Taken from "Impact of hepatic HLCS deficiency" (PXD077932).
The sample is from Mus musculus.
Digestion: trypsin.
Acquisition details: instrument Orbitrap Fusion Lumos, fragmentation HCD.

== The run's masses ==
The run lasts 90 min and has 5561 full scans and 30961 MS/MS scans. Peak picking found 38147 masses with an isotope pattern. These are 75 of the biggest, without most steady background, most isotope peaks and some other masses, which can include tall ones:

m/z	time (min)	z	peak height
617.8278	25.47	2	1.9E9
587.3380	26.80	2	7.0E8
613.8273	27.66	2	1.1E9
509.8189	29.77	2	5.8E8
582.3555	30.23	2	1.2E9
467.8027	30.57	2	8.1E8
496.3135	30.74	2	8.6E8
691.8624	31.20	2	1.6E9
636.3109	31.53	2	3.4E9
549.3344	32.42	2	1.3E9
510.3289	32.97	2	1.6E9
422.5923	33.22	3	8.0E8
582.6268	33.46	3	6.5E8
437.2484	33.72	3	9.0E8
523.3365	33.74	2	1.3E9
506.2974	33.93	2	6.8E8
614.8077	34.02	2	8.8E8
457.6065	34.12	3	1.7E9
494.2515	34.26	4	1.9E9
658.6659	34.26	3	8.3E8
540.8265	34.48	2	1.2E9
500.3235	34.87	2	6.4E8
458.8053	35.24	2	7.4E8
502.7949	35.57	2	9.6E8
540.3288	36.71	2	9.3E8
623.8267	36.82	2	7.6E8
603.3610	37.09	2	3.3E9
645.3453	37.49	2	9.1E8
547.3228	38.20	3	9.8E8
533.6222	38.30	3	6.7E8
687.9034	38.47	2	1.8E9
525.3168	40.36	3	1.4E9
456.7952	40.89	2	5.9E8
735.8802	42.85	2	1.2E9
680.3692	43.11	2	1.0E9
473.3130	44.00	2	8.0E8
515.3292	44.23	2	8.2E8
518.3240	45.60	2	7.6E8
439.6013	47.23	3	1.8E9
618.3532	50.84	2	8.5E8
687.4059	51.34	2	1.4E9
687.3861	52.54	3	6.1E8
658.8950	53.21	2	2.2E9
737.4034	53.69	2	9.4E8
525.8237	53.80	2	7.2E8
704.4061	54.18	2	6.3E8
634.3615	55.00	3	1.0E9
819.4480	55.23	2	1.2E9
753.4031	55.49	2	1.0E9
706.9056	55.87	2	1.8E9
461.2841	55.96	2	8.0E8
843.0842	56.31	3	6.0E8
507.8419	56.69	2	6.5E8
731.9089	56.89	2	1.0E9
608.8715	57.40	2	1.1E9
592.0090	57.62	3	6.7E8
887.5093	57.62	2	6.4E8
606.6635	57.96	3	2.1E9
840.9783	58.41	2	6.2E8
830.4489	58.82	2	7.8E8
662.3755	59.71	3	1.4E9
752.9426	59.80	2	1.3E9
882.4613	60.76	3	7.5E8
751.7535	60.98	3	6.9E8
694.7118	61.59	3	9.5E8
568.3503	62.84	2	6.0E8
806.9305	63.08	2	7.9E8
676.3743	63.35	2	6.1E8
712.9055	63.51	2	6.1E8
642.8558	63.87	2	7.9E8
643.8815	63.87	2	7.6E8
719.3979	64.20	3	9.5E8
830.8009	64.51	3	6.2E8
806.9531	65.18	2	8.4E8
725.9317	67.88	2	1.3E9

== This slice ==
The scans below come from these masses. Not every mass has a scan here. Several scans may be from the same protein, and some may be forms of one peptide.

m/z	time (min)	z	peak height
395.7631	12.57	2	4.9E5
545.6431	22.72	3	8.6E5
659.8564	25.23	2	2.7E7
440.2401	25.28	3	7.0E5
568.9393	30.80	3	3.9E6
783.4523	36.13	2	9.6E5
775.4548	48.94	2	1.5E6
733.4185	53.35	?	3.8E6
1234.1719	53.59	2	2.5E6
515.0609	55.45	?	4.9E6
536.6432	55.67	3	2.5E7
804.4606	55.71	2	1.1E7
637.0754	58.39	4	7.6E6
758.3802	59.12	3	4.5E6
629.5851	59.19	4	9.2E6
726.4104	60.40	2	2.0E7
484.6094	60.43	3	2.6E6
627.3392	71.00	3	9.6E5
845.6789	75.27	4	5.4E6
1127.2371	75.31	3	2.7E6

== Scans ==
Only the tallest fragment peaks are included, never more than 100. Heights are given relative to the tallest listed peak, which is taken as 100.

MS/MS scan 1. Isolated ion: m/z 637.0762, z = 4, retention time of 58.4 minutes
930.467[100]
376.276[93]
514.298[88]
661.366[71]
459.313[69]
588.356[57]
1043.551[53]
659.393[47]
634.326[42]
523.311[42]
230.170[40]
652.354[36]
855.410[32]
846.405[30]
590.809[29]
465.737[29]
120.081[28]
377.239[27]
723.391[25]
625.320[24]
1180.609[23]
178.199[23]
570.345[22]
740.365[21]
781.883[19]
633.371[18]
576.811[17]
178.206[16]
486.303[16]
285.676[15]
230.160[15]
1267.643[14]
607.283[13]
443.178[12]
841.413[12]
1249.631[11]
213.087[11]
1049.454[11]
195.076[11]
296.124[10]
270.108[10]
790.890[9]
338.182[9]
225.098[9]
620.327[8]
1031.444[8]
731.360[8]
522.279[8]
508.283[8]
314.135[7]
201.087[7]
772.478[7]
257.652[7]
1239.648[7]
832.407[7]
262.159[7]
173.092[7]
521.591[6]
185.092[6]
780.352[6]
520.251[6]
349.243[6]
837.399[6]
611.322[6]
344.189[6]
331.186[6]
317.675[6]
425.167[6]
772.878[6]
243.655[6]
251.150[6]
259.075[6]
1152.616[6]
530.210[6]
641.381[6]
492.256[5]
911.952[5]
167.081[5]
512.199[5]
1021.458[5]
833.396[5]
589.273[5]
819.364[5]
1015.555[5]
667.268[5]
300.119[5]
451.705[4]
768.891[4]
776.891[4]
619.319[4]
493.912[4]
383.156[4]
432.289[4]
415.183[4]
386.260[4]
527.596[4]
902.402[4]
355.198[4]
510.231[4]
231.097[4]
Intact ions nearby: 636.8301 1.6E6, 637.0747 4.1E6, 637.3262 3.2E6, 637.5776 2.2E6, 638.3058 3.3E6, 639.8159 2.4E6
Top candidate: [TMT6plex]-FHFPGDIHSPDTELAEM[Oxidation]K[TMT6plex]
Confidence in the match: almost certain
Next best: nothing close
From: Solute carrier organic anion transporter family member 1A1 (Slco1a1, Q9QXZ6)
Interpreted peaks:
930.467,b_6
376.276,y_1
514.298,b_2
661.366,b_3
459.313,y_2-CH4SO
588.356,y_3-CH4SO
1043.551,b_7
659.393,y_4-CH4SO
634.326,b_9(2+)
523.311,y_2
230.170,cleaved tag
652.354,y_3
855.410,b_13(2+)
846.405,b_13-H2O(2+)
590.809,b_8(2+)
465.737,b_6(2+)
120.081,imm(F)
377.239,b_1
723.391,y_4
625.320,b_9-H2O(2+)
1180.609,b_8
740.365,b_11(2+)
781.883,b_12-H2O(2+)
633.371,a_3
486.303,a_2
230.160,y_2-CH4SO(2+)
1267.643,b_9
607.283,internal PGDIHS
443.178,internal PDTE
1249.631,b_9-H2O
213.087,internal PD
296.124,internal PDT-H2O
270.108,internal PGD
790.890,b_12(2+)
338.182,internal IHS
225.098,internal HS
731.360,b_11-H2O(2+)
522.279,b_7(2+)
314.135,internal PDT
201.087,internal AE
772.478,y_5-CH4SO
257.652,b_2(2+)
1239.648,a_9
262.159,y_2(2+)
173.092,internal AE-CO
185.092,internal SP
520.251,internal PGDIH
349.243,a_1
331.186,b_3(2+)
317.675,y_3-H2O(2+)
251.150,internal IH
1152.616,a_8
911.952,b_14(2+)
167.081,internal SP-H2O
1015.555,a_7
300.119,internal SPD
493.912,b_11(3+)
527.596,b_12(3+)
231.097,internal TE

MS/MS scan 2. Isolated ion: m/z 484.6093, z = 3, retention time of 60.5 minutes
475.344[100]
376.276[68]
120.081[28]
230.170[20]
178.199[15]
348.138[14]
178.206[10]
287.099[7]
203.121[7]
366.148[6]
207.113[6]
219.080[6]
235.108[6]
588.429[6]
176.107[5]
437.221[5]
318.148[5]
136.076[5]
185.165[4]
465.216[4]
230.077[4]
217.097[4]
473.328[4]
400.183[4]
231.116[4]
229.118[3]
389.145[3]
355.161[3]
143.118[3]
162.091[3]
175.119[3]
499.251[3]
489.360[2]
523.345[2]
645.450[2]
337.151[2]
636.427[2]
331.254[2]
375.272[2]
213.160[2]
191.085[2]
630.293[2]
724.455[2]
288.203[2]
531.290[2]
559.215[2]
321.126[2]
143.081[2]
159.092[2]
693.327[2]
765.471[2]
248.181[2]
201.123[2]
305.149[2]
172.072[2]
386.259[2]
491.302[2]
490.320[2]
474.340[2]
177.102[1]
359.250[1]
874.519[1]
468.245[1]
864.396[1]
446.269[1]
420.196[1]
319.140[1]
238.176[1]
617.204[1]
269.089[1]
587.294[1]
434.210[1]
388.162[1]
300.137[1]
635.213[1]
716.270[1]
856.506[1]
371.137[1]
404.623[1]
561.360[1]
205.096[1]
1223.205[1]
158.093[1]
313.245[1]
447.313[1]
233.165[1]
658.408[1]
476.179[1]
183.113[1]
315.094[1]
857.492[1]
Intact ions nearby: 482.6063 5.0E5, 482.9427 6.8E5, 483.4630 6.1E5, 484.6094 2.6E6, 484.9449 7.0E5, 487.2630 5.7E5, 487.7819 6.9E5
Top candidate: FSMVIDNGIVK[TMT6plex]
Confidence in the match: almost certain
Next best: nothing close
From: Peroxiredoxin-5, mitochondrial (Prdx5, P99029)
Interpreted peaks:
475.344,y_2
376.276,y_1
120.081,imm(F)
230.170,cleaved tag
348.138,b_3-H2O
287.099,internal DNG
203.121,internal MV-CO
366.148,b_3
207.113,a_2
219.080,internal SM
235.108,b_2
588.429,y_3
437.221,a_4
318.148,internal SMV
185.165,internal VI-CO
465.216,b_4
230.077,internal DN
217.097,b_2-H2O
400.183,internal IDNG
231.116,internal MV
229.118,internal ID
645.450,y_4
213.160,internal VI
191.085,internal SM-CO
693.327,b_6
201.123,internal ID-CO
172.072,internal NG
359.250,y_1-NH3
874.519,y_6
864.396,b_8
238.176,y_2(2+)
300.137,internal SMV-H2O
856.506,y_6-H2O
857.492,y_6-NH3

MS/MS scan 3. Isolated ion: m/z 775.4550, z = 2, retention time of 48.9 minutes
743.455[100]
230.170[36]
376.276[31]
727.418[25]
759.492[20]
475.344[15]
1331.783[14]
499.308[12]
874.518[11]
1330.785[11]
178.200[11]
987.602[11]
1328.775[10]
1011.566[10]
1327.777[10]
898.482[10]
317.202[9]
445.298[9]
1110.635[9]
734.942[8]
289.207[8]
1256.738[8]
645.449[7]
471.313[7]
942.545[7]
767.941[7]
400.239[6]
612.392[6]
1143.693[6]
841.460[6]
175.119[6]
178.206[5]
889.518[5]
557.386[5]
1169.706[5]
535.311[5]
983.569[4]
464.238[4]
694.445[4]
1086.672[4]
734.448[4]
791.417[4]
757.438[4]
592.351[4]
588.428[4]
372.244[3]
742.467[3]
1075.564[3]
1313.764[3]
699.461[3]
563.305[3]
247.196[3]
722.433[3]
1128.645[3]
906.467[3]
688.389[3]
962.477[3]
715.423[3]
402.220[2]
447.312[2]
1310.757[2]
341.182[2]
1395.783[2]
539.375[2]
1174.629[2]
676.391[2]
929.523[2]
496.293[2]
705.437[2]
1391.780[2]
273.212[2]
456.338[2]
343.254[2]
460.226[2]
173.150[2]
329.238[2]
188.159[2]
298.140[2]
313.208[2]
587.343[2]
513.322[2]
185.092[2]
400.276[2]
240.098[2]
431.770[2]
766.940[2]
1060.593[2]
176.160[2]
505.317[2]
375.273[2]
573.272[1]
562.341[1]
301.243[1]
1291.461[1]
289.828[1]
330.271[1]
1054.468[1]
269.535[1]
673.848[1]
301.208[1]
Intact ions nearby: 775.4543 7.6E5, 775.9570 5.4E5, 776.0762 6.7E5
Against scan 2, the neutral mass is about 98.09 Da heavier. Recurring here: that scan's y_1, y_2, y_3, y_4 and y_6. Shifted by that mass: that scan's b_3 to 464.238 (b_2 here), b_4 to 563.305 (b_3 here), b_6 to 791.417 (b_5 here), b_8 to 962.477 (b_7 here).
Top candidate: [TMT6plex]-SM[Oxidation]VIDNGIVK[TMT6plex]
Confidence in the match: almost certain
Next best: nothing close
From: Peroxiredoxin-5, mitochondrial (Prdx5, P99029)
Interpreted peaks:
743.455,precursor-CH4SO(2+)
230.170,cleaved tag
376.276,y_1
727.418,b_5-CH4SO
759.492,y_5
475.344,y_2
499.308,b_3-CH4SO
874.518,y_6
987.602,y_7
1011.566,b_8-CH4SO
898.482,b_7-CH4SO
317.202,b_1
1110.635,b_9-CH4SO
289.207,a_1
645.449,y_4
400.239,b_2-CH4SO
612.392,b_4-CH4SO
841.460,b_6-CH4SO
1169.706,y_9-CH4SO
535.311,a_3
464.238,b_2
1086.672,y_8
791.417,b_5
588.428,y_3
742.467,y_5-NH3
1075.564,b_8
563.305,b_3
962.477,b_7
1174.629,b_9
676.391,b_4
766.940,precursor-NH3(2+)

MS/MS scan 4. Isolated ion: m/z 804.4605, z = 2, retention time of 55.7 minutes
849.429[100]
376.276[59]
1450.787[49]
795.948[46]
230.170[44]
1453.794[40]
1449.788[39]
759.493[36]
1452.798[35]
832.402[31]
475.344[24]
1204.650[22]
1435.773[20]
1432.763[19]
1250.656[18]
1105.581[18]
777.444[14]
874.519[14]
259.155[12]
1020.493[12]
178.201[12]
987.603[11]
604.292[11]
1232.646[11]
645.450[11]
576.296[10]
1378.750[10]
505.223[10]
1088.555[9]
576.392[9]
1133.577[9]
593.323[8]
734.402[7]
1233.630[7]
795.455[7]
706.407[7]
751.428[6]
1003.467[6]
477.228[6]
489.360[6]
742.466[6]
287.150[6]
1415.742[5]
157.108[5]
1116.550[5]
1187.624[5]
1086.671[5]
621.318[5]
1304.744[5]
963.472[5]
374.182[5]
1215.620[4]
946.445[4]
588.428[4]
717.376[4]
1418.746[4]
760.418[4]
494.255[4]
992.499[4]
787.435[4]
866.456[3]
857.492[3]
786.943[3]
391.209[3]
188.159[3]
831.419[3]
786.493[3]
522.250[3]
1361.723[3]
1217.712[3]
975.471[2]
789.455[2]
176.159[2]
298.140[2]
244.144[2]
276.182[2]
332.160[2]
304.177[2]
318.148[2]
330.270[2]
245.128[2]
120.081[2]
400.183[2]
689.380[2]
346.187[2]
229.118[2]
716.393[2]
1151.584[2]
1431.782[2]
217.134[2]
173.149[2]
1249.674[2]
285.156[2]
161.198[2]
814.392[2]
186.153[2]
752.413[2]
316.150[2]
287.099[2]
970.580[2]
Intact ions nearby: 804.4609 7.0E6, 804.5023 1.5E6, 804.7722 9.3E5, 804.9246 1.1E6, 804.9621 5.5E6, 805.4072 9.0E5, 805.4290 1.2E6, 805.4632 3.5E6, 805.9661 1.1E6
Compared with scan 2, the neutral mass is about 156.10 Da heavier. The peaks in common include that scan's y_1, y_2, y_3, y_4 and y_6. Shifted by that mass: scan 2's b_2 to 391.209 (b_3 here), b_3 to 522.250 (b_4 here), b_4 to 621.318 (b_5 here), b_6 to 849.429 (b_7 here), b_8 to 1020.493 (b_9 here).
Top candidate: RFSMVIDNGIVK[TMT6plex]
Confidence in the match: almost certain
Next best: nothing close
From: Peroxiredoxin-5, mitochondrial (Prdx5, P99029)
Interpreted peaks:
849.429,b_7
376.276,y_1
795.948,precursor-NH3(2+)
230.170,cleaved tag
759.493,y_5
832.402,b_7-NH3
475.344,y_2
1204.650,a_11
1105.581,a_10
874.519,y_6
1020.493,b_9
987.603,y_7
604.292,b_5-NH3
1232.646,b_11
645.450,y_4
505.223,b_4-NH3
1133.577,b_10
593.323,a_5
734.402,b_6
795.455,precursor-H2O(2+)
706.407,a_6
1003.467,b_9-NH3
742.466,y_5-NH3
287.150,b_2-NH3
1116.550,b_10-NH3
1086.671,y_8
621.318,b_5
1304.744,y_10
963.472,b_8
374.182,b_3-NH3
1215.620,b_11-NH3
946.445,b_8-NH3
588.428,y_3
717.376,b_6-NH3
494.255,a_4
992.499,a_9
857.492,y_6-NH3
391.209,b_3
831.419,b_7-H2O
522.250,b_4
1217.712,y_9
276.182,a_2
304.177,b_2
318.148,internal SMV
120.081,imm(F)
400.183,internal IDNG
229.118,internal ID
716.393,b_6-H2O
285.156,internal NGI
287.099,internal DNG
970.580,y_7-NH3

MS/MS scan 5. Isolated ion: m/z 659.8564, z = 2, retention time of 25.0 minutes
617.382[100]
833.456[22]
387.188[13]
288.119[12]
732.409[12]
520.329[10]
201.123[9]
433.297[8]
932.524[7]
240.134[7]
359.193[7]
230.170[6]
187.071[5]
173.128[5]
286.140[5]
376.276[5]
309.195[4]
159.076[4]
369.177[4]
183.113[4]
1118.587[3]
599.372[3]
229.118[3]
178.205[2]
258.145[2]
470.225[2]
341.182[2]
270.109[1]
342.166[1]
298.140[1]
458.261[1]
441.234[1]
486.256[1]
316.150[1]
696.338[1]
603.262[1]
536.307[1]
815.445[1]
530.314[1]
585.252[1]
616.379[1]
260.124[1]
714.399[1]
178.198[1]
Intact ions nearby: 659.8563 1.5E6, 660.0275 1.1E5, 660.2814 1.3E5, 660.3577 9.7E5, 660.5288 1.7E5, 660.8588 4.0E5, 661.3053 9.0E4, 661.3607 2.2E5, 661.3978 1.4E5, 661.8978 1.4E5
Top candidate: VTGEVTDPSGK[TMT6plex]
Confidence in the match: almost certain
Next best: nothing close
From: Oxysterol-binding protein 1 (Osbp, Q3B7Z2)
Interpreted peaks:
617.382,y_4
833.456,y_6
387.188,b_4
288.119,internal TGE
732.409,y_5
520.329,y_3
201.123,b_2
433.297,y_2
932.524,y_7
240.134,b_3-H2O
359.193,a_4
230.170,cleaved tag
187.071,internal GE
173.128,a_2
286.140,internal GEV
376.276,y_1
159.076,internal TG
369.177,b_4-H2O
183.113,b_2-H2O
1118.587,y_9
599.372,y_4-H2O
229.118,internal EV
258.145,b_3
270.109,internal TGE-H2O
298.140,internal VTD-H2O
458.261,a_5
486.256,b_5
316.150,internal VTD
815.445,y_6-H2O
714.399,y_5-H2O

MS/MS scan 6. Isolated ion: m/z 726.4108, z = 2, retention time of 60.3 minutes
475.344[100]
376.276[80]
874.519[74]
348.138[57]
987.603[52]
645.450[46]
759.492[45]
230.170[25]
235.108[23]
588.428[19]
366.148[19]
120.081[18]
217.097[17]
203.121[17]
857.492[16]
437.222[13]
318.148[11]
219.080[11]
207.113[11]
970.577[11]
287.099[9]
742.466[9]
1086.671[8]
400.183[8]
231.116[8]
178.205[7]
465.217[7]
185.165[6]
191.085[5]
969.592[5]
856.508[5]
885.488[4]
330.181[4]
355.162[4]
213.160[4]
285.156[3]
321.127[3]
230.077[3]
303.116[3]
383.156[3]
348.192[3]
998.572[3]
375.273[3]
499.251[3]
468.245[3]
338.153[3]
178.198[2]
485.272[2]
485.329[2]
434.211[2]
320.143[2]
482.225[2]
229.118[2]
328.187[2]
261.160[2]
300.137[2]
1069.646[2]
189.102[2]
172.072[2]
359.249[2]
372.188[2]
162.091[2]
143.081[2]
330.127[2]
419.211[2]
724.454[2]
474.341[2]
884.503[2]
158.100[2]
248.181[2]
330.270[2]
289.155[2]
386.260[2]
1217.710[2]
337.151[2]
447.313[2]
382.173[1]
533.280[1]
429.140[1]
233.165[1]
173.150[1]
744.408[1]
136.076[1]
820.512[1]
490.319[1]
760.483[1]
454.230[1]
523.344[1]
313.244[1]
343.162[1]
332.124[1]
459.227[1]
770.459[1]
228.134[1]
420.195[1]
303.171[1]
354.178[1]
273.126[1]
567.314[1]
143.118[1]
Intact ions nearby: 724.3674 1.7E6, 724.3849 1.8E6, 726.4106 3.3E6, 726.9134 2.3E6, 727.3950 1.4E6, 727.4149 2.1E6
The same neutral mass as scan 2, at another charge and at about the same time. Shared peaks include scan 2's b_2, b_3, b_4, y_1, y_2, y_3, y_4 and y_6.
Top candidate: FSMVIDNGIVK[TMT6plex]
Confidence in the match: almost certain
Next best: nothing close
From: Peroxiredoxin-5, mitochondrial (Prdx5, P99029)
Interpreted peaks:
475.344,y_2
376.276,y_1
874.519,y_6
348.138,b_3-H2O
987.603,y_7
645.450,y_4
759.492,y_5
230.170,cleaved tag
235.108,b_2
588.428,y_3
366.148,b_3
120.081,imm(F)
217.097,b_2-H2O
203.121,internal MV-CO
857.492,y_6-NH3
437.222,a_4
318.148,internal SMV
219.080,internal SM
207.113,a_2
970.577,y_7-NH3
287.099,internal DNG
742.466,y_5-NH3
1086.671,y_8
400.183,internal IDNG
231.116,internal MV
465.217,b_4
185.165,internal VI-CO
191.085,internal SM-CO
969.592,y_7-H2O
856.508,y_6-H2O
213.160,internal VI
285.156,internal NGI
230.077,internal DN
338.153,a_3
229.118,internal ID
328.187,internal VID
300.137,internal SMV-H2O
1069.646,y_8-NH3
172.072,internal NG
359.249,y_1-NH3
1217.710,y_9
343.162,internal IDN
459.227,internal MVID

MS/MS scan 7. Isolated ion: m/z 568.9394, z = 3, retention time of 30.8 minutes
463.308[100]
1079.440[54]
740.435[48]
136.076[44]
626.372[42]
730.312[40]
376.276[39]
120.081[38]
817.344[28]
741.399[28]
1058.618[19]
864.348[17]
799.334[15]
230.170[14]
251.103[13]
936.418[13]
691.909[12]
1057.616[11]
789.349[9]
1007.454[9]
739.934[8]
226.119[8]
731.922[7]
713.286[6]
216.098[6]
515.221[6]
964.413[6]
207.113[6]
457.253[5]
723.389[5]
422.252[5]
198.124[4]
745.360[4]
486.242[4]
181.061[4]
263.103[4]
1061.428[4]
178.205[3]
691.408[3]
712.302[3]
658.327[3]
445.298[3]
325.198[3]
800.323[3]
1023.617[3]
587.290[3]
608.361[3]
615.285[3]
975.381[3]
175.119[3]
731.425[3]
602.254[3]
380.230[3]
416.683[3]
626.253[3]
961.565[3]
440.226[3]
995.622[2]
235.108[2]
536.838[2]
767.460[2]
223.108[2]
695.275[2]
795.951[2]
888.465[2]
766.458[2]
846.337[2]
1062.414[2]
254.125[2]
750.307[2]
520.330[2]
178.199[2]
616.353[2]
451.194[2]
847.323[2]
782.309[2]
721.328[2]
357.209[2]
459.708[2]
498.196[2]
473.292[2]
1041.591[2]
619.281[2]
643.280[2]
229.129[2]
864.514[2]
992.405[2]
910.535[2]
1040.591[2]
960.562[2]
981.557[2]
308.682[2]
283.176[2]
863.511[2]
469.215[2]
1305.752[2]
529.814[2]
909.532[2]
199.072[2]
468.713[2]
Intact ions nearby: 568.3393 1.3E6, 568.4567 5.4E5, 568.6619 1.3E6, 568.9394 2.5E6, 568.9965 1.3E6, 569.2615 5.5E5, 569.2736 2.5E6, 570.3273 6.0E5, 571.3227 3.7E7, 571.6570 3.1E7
Top candidate: SQNREDSFDYSK[TMT6plex]
Confidence in the match: almost certain
Next best: nothing close
From: Tight junction protein 2 (Tjp2, Q9Z0U1)
Interpreted peaks:
463.308,y_2
1079.440,b_9
136.076,imm(Y)
626.372,y_3
730.312,b_6
376.276,y_1
120.081,imm(F)
817.344,b_7
741.399,y_4
799.334,b_7-H2O
230.170,cleaved tag
251.103,internal YS
936.418,a_8
789.349,a_7
713.286,b_6-NH3
216.098,b_2
515.221,internal NRED
964.413,b_8
207.113,internal SF-CO
723.389,y_4-H2O
745.360,y_10(2+)
486.242,b_4
263.103,internal FD
1061.428,b_9-H2O
712.302,b_6-H2O
445.298,y_2-H2O
800.323,b_7-NH3
587.290,a_5
608.361,y_3-H2O
615.285,b_5
235.108,internal SF
223.108,internal YS-CO
888.465,y_5
1062.414,b_9-NH3
469.215,b_4-NH3
199.072,b_2-NH3

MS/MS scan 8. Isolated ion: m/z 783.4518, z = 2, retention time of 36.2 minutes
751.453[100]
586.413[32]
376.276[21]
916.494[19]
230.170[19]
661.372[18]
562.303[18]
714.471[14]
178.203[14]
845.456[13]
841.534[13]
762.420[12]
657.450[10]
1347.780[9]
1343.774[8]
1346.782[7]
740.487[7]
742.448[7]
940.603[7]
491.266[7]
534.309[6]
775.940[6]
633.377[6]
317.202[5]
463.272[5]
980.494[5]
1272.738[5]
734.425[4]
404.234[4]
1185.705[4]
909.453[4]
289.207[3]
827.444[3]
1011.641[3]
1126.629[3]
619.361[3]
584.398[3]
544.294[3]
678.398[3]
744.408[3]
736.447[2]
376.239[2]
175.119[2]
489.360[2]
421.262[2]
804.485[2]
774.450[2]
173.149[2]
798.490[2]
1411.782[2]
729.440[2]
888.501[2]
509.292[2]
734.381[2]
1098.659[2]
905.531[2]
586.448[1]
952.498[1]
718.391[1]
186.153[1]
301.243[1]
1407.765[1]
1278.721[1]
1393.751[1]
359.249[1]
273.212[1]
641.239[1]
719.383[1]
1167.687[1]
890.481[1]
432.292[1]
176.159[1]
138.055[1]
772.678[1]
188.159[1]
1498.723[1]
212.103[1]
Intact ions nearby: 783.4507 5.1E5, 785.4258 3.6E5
Top candidate: [TMT6plex]-SSSAVTM[Oxidation]APIK[TMT6plex]
Confidence in the match: almost certain
Next best: nothing close
From: Peroxiredoxin-5, mitochondrial (Prdx5, P99029)
Interpreted peaks:
751.453,precursor-CH4SO(2+)
586.413,y_3
376.276,y_1
916.494,b_8-CH4SO
230.170,cleaved tag
661.372,b_5
562.303,b_4
845.456,b_7-CH4SO
841.534,y_6-CH4SO
762.420,b_6
657.450,y_4
740.487,y_5-CH4SO
940.603,y_7-CH4SO
491.266,b_3
534.309,a_4
633.377,a_5
317.202,b_1
463.272,a_3
980.494,b_8
734.425,a_6
404.234,b_2
1185.705,y_10-CH4SO
909.453,b_7
289.207,a_1
1011.641,y_8-CH4SO
1126.629,b_10-CH4SO
544.294,b_4-H2O
744.408,b_6-H2O
376.239,a_2
489.360,y_2
804.485,y_5
774.450,precursor-H2O(2+)
888.501,y_6-NH3
905.531,y_6
952.498,a_8
359.249,y_1-NH3

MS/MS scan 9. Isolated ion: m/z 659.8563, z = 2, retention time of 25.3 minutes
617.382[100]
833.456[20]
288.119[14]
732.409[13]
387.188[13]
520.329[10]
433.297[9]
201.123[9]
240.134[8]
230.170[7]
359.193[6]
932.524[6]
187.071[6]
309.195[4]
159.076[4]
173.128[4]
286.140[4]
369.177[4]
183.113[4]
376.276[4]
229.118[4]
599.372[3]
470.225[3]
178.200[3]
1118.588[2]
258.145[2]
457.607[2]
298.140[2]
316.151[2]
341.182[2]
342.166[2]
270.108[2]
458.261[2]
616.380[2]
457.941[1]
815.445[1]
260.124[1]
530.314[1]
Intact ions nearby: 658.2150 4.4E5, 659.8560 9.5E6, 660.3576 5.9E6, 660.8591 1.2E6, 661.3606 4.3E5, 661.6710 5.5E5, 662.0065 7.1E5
Same precursor as scan 5 and at about the same time. Shared peaks include scan 5's y_1, y_2, y_3, y_4, y_5, y_6, y_7 and y_9.
Top candidate: VTGEVTDPSGK[TMT6plex]
Confidence in the match: almost certain
Next best: nothing close
From: Oxysterol-binding protein 1 (Osbp, Q3B7Z2)
Interpreted peaks:
617.382,y_4
833.456,y_6
288.119,internal TGE
732.409,y_5
387.188,b_4
520.329,y_3
433.297,y_2
201.123,b_2
240.134,b_3-H2O
230.170,cleaved tag
359.193,a_4
932.524,y_7
187.071,internal GE
159.076,internal TG
173.128,a_2
286.140,internal GEV
369.177,b_4-H2O
183.113,b_2-H2O
376.276,y_1
229.118,internal EV
599.372,y_4-H2O
1118.588,y_9
258.145,b_3
298.140,internal VTD-H2O
316.151,internal VTD
270.108,internal TGE-H2O
815.445,y_6-H2O

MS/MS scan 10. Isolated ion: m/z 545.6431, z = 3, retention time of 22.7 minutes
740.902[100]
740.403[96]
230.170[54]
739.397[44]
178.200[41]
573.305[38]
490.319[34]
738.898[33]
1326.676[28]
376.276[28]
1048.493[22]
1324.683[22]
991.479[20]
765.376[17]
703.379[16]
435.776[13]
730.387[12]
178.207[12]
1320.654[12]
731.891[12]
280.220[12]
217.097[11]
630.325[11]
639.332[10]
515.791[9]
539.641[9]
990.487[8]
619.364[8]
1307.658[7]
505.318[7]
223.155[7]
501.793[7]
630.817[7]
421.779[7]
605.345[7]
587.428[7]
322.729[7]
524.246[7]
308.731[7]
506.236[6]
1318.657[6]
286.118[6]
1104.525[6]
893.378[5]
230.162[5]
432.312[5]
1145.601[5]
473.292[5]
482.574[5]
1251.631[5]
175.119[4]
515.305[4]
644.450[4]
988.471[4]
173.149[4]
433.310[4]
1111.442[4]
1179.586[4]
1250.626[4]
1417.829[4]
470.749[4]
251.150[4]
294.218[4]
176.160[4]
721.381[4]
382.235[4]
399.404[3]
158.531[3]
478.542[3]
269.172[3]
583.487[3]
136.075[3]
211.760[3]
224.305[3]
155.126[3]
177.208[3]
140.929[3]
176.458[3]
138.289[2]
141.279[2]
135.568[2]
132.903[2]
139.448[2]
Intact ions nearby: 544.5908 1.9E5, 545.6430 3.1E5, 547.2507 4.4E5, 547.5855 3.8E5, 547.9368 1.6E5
Top candidate: [TMT6plex]-K[TMT6plex]GPEC[Carbamidomethyl]DNK[TMT6plex]
Confidence in the match: almost certain
Next best: nothing close
From: Solute carrier organic anion transporter family member 1A1 (Slco1a1, Q9QXZ6)
Interpreted peaks:
230.170,cleaved tag
573.305,b_6(2+)
490.319,y_2
376.276,y_1
1048.493,y_7
991.479,y_6
765.376,y_4
435.776,b_4(2+)
630.325,b_7(2+)
515.791,b_5(2+)
539.641,precursor-H2O(3+)
605.345,y_3
587.428,b_1
322.729,b_2(2+)
1145.601,b_6
473.292,y_2-NH3
644.450,b_2
294.218,b_1(2+)

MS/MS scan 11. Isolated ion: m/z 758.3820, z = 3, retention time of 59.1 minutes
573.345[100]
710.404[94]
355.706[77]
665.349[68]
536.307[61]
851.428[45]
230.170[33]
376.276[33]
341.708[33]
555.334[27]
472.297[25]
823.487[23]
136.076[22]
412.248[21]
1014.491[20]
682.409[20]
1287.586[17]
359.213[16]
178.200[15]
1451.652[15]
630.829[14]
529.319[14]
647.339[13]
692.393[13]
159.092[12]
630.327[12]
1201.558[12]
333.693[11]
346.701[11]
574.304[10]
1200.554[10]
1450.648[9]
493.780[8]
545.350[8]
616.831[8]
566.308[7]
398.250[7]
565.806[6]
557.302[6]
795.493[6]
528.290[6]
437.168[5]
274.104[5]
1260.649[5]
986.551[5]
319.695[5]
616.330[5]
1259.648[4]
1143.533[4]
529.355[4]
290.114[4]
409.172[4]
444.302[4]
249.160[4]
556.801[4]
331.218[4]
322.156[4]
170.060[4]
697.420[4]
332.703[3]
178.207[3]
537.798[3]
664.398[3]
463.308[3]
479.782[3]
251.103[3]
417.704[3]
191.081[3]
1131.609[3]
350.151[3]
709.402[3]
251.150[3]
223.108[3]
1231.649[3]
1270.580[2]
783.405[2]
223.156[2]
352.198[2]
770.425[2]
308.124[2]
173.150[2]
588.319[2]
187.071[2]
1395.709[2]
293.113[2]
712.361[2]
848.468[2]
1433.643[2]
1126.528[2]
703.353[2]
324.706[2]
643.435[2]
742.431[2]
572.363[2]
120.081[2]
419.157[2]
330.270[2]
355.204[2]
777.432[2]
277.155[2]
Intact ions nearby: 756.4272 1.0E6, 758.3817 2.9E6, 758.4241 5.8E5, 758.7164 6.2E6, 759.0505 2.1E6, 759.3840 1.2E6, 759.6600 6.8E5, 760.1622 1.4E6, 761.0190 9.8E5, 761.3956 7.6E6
Top candidate: [TMT6plex]-ELTHIYSGEYWEC[Carbamidomethyl]K[TMT6plex]
Confidence in the match: almost certain
Next best: nothing close
From: Oxysterol-binding protein 1 (Osbp, Q3B7Z2)
Interpreted peaks:
573.345,b_3
710.404,b_4
355.706,b_4(2+)
665.349,y_3
536.307,y_2
851.428,y_4
230.170,cleaved tag
376.276,y_1
555.334,b_3-H2O
472.297,b_2
823.487,b_5
136.076,imm(Y)
412.248,b_5(2+)
1014.491,y_5
682.409,a_4
1287.586,y_8
359.213,b_1
1451.652,y_9 M+1
630.829,b_9(2+) M+1
647.339,y_3-H2O
692.393,b_4-H2O
159.092,imm(W)
630.327,b_9(2+)
1201.558,y_7 M+1
346.701,b_4-H2O(2+)
1200.554,y_7
1450.648,y_9
493.780,b_6(2+)
545.350,a_3
566.308,b_8(2+) M+1
565.806,b_8(2+)
795.493,a_5
528.290,b_7-H2O(2+)
437.168,internal YSGE
274.104,internal SGE
1260.649,b_9 M+1
986.551,b_6
1259.648,b_9
1143.533,y_6
290.114,internal YSG-H2O
444.302,a_2
249.160,internal IY-CO
556.801,b_8-H2O(2+)
331.218,a_1
322.156,internal YW-CO
251.103,internal YS
417.704,y_4-NH3(2+)
350.151,internal YW
251.150,internal HI
223.108,internal YS-CO
1231.649,a_9
223.156,internal HI-CO
352.198,internal LTH
308.124,internal YSG
187.071,internal GE
293.113,internal EY
277.155,internal IY

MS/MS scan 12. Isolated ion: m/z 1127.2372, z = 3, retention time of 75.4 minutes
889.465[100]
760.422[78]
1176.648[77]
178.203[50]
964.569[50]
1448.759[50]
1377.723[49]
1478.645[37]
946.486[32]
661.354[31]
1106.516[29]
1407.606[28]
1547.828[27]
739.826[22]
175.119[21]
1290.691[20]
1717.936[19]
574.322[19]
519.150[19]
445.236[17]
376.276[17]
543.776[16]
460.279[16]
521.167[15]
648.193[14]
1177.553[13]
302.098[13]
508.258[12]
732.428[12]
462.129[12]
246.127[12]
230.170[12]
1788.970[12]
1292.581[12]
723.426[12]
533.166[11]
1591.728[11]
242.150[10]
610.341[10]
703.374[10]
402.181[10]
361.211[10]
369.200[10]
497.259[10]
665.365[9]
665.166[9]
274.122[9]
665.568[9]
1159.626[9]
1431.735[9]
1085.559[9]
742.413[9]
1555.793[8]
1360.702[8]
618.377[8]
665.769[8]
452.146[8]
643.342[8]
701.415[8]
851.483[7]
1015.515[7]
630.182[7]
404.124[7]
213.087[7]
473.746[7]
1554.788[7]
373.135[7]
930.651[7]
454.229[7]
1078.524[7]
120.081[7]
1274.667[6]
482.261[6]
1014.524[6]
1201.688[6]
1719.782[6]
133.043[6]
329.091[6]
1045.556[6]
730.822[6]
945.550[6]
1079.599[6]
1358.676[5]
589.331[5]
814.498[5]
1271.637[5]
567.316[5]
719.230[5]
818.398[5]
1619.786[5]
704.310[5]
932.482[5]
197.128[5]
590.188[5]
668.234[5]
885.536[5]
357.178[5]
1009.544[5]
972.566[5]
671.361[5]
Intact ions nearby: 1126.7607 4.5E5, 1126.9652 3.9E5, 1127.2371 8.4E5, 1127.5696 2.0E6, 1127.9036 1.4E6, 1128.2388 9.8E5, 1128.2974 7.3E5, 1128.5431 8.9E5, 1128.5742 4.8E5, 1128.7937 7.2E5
Top candidate: [TMT6plex]-MVNSVEGC[Carbamidomethyl]ADDALAGLVASNPDLQLLQGHR
Confidence in the match: almost certain
Next best: nothing close
From: Triokinase/FMN cyclase (Tkfc, Q8VC30)
Interpreted peaks:
889.465,b_6
760.422,b_5
1176.648,y_10
964.569,y_8
1448.759,y_13
1377.723,y_12
1478.645,b_12
946.486,b_7
661.354,b_4
1106.516,b_8
1407.606,b_11
1547.828,y_14
175.119,y_1
1290.691,y_11
1717.936,y_16
574.322,b_3
460.279,b_2
1177.553,b_9
302.098,internal ADD
732.428,a_5
462.129,internal C[Carbamidomethyl]ADD
230.170,cleaved tag
1788.970,y_17
1292.581,b_10
723.426,y_6
1591.728,b_13
242.150,internal LQ
610.341,y_5
361.211,b_1
369.200,y_3
497.259,y_4
1159.626,y_10-NH3
1431.735,y_13-NH3
742.413,b_5-H2O
1360.702,y_12-NH3
643.342,b_4-H2O
851.483,y_7
404.124,internal GC[Carbamidomethyl]AD
213.087,internal PD
373.135,internal ADDA
454.229,internal PDLQ
1078.524,a_8
1719.782,b_15
133.043,imm(C(cam))
1079.599,y_9
567.316,internal PDLQL
357.178,internal DLQ

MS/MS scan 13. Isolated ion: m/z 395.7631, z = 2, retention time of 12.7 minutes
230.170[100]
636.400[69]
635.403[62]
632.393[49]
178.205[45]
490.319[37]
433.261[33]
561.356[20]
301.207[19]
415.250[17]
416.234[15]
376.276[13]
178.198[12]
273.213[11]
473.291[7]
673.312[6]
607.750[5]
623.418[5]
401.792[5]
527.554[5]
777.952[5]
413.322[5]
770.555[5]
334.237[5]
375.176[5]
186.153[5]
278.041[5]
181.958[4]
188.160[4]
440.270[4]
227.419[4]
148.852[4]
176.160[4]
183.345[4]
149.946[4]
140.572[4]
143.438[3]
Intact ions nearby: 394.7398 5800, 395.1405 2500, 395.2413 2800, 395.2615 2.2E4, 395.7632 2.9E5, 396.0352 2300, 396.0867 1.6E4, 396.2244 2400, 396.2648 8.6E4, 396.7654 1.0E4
Top candidate: no confident match

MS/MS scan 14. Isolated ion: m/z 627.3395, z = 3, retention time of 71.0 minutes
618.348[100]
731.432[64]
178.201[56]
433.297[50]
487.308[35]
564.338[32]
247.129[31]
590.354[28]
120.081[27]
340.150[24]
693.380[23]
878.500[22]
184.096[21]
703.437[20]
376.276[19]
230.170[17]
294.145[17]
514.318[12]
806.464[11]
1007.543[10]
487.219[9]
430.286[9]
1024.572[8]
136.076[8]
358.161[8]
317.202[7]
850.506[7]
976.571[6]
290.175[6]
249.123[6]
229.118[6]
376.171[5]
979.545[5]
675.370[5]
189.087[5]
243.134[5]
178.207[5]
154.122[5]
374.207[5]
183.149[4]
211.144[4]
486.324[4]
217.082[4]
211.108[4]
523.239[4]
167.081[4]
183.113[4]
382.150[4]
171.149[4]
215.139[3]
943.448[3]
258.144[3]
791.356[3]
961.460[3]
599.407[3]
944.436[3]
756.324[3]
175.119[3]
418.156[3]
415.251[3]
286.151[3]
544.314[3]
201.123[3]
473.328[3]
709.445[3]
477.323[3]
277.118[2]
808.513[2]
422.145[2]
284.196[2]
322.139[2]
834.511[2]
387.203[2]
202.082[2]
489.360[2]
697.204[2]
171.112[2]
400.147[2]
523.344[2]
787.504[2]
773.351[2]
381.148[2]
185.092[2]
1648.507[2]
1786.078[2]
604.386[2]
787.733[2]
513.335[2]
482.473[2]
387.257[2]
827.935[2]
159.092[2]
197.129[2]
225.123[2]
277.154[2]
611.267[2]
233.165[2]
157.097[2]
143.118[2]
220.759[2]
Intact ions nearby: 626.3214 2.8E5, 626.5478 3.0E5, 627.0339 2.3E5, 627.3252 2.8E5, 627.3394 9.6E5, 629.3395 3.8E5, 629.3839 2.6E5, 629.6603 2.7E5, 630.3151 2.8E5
Top candidate: SENSPLYIGILEMGK[TMT6plex]
Confidence in the match: almost certain
Next best: nothing close
From: Solute carrier organic anion transporter family member 1A1 (Slco1a1, Q9QXZ6)
Interpreted peaks:
618.348,y_9-NH3(2+)
433.297,y_2
564.338,y_3
693.380,y_4
376.276,y_1
230.170,cleaved tag
806.464,y_5
136.076,imm(Y)
976.571,y_7
675.370,y_4-H2O
189.087,a_2
374.207,internal PLY
217.082,b_2
943.448,b_9-H2O
791.356,b_7
961.460,b_9
944.436,b_9-NH3
418.156,b_4
544.314,internal PLYIG
284.196,internal IGI
400.147,b_4-H2O
773.351,b_7-H2O
611.267,b_6-NH3

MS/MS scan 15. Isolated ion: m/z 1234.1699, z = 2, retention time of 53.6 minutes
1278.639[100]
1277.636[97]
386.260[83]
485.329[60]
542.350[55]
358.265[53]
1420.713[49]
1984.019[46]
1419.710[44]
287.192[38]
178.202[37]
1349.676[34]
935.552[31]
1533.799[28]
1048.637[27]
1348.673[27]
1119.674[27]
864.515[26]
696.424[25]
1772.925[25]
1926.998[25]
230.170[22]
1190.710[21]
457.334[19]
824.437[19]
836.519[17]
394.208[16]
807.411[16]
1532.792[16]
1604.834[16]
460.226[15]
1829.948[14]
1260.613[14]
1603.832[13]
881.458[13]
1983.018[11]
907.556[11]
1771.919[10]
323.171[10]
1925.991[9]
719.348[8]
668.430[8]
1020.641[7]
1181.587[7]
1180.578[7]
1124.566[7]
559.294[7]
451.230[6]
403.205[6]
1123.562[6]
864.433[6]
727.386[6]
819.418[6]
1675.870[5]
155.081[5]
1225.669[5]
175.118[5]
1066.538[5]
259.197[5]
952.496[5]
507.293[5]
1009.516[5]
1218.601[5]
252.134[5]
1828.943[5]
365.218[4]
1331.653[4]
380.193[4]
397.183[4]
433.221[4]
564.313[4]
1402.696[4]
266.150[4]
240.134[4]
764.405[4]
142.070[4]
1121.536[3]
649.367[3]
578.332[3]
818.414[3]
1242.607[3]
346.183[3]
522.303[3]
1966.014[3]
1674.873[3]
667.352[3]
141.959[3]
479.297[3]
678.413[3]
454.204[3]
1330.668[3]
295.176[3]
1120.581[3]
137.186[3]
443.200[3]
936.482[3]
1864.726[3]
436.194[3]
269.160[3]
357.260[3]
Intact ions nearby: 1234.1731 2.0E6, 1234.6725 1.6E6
Top candidate: [TMT6plex]-GVVGPGPAAIAAPGGGGAGPPAVGGGGGR
Confidence in the match: almost certain
Next best: nothing close
From: Oxysterol-binding protein 1 (Osbp, Q3B7Z2)
Interpreted peaks:
1278.639,y_17 M+1
1277.636,y_17
386.260,b_2
485.329,b_3
542.350,b_4
358.265,a_2
1420.713,y_19 M+1
1419.710,y_19
287.192,b_1
1349.676,y_18 M+1
935.552,b_9
1533.799,y_20 M+1
1048.637,b_10
1348.673,y_18
1119.674,b_11
864.515,b_8
696.424,b_6
230.170,cleaved tag
1190.710,b_12
457.334,a_3
824.437,y_10
836.519,a_8
394.208,internal PGPAA
807.411,y_10-NH3
1532.792,y_20
1604.834,y_21 M+1
460.226,y_6
1260.613,y_17-NH3
1603.832,y_21
881.458,y_11
1983.018,y_26
907.556,a_9
1771.919,y_23
323.171,internal PGPA
1925.991,y_25
668.430,a_6
1020.641,a_10
1181.587,y_16 M+1
1180.578,y_16
1124.566,y_15 M+1
559.294,y_7
403.205,y_5
1123.562,y_15
864.433,y_11-NH3
727.386,y_9
1675.870,y_22 M+1
155.081,internal GP
1225.669,precursor-NH3(2+)
175.118,y_1
1066.538,y_14
259.197,a_1
952.496,y_12
507.293,internal PGPAAI
1009.516,y_13
252.134,internal PGP
1828.943,y_24
365.218,internal PPAV
1331.653,y_18-NH3
397.183,internal PGGGGA
266.150,internal PPA
240.134,internal PAA
346.183,y_4
1674.873,y_22
678.413,b_6-H2O
443.200,y_6-NH3

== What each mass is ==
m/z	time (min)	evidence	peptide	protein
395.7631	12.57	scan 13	unassigned	-
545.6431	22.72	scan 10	[TMT6plex]-K[TMT6plex]GPEC[Carbamidomethyl]DNK[TMT6plex]	Slco1a1
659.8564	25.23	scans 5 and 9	VTGEVTDPSGK[TMT6plex]	Osbp
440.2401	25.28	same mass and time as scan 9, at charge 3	VTGEVTDPSGK[TMT6plex]	Osbp
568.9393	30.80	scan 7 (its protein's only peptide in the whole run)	SQNREDSFDYSK[TMT6plex]	Tjp2 (rests on one peptide)
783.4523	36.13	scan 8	[TMT6plex]-SSSAVTM[Oxidation]APIK[TMT6plex]	Prdx5
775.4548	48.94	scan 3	[TMT6plex]-SM[Oxidation]VIDNGIVK[TMT6plex]	Prdx5
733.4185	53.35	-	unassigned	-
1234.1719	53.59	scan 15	[TMT6plex]-GVVGPGPAAIAAPGGGGAGPPAVGGGGGR	Osbp
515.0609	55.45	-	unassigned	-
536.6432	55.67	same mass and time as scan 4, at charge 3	RFSMVIDNGIVK[TMT6plex]	Prdx5
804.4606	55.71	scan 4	RFSMVIDNGIVK[TMT6plex]	Prdx5
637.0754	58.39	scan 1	[TMT6plex]-FHFPGDIHSPDTELAEM[Oxidation]K[TMT6plex]	Slco1a1
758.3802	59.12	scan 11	[TMT6plex]-ELTHIYSGEYWEC[Carbamidomethyl]K[TMT6plex]	Osbp
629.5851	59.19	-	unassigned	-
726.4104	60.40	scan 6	FSMVIDNGIVK[TMT6plex]	Prdx5
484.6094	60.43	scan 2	FSMVIDNGIVK[TMT6plex]	Prdx5
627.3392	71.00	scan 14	SENSPLYIGILEMGK[TMT6plex]	Slco1a1
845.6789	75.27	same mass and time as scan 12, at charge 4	[TMT6plex]-MVNSVEGC[Carbamidomethyl]ADDALAGLVASNPDLQLLQGHR	Tkfc
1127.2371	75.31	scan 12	[TMT6plex]-MVNSVEGC[Carbamidomethyl]ADDALAGLVASNPDLQLLQGHR	Tkfc

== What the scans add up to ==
- Scans 1, 10 and 14: 3 peptides of Solute carrier organic anion transporter family member 1A1 (Slco1a1, Q9QXZ6). These scans cover residues 189-203, 502-509 and 626-643 of its 670 residues.
- Scans 2, 3, 4, 6 and 8: 4 peptides of Peroxiredoxin-5, mitochondrial (Prdx5, P99029). These scans cover residues 43-53 and 176-187 of its 210 residues.
- Scans 5, 9, 11 and 15: 3 peptides of Oxysterol-binding protein 1 (Osbp, Q3B7Z2). These scans cover residues 8-36, 625-635 and 780-793 of its 805 residues.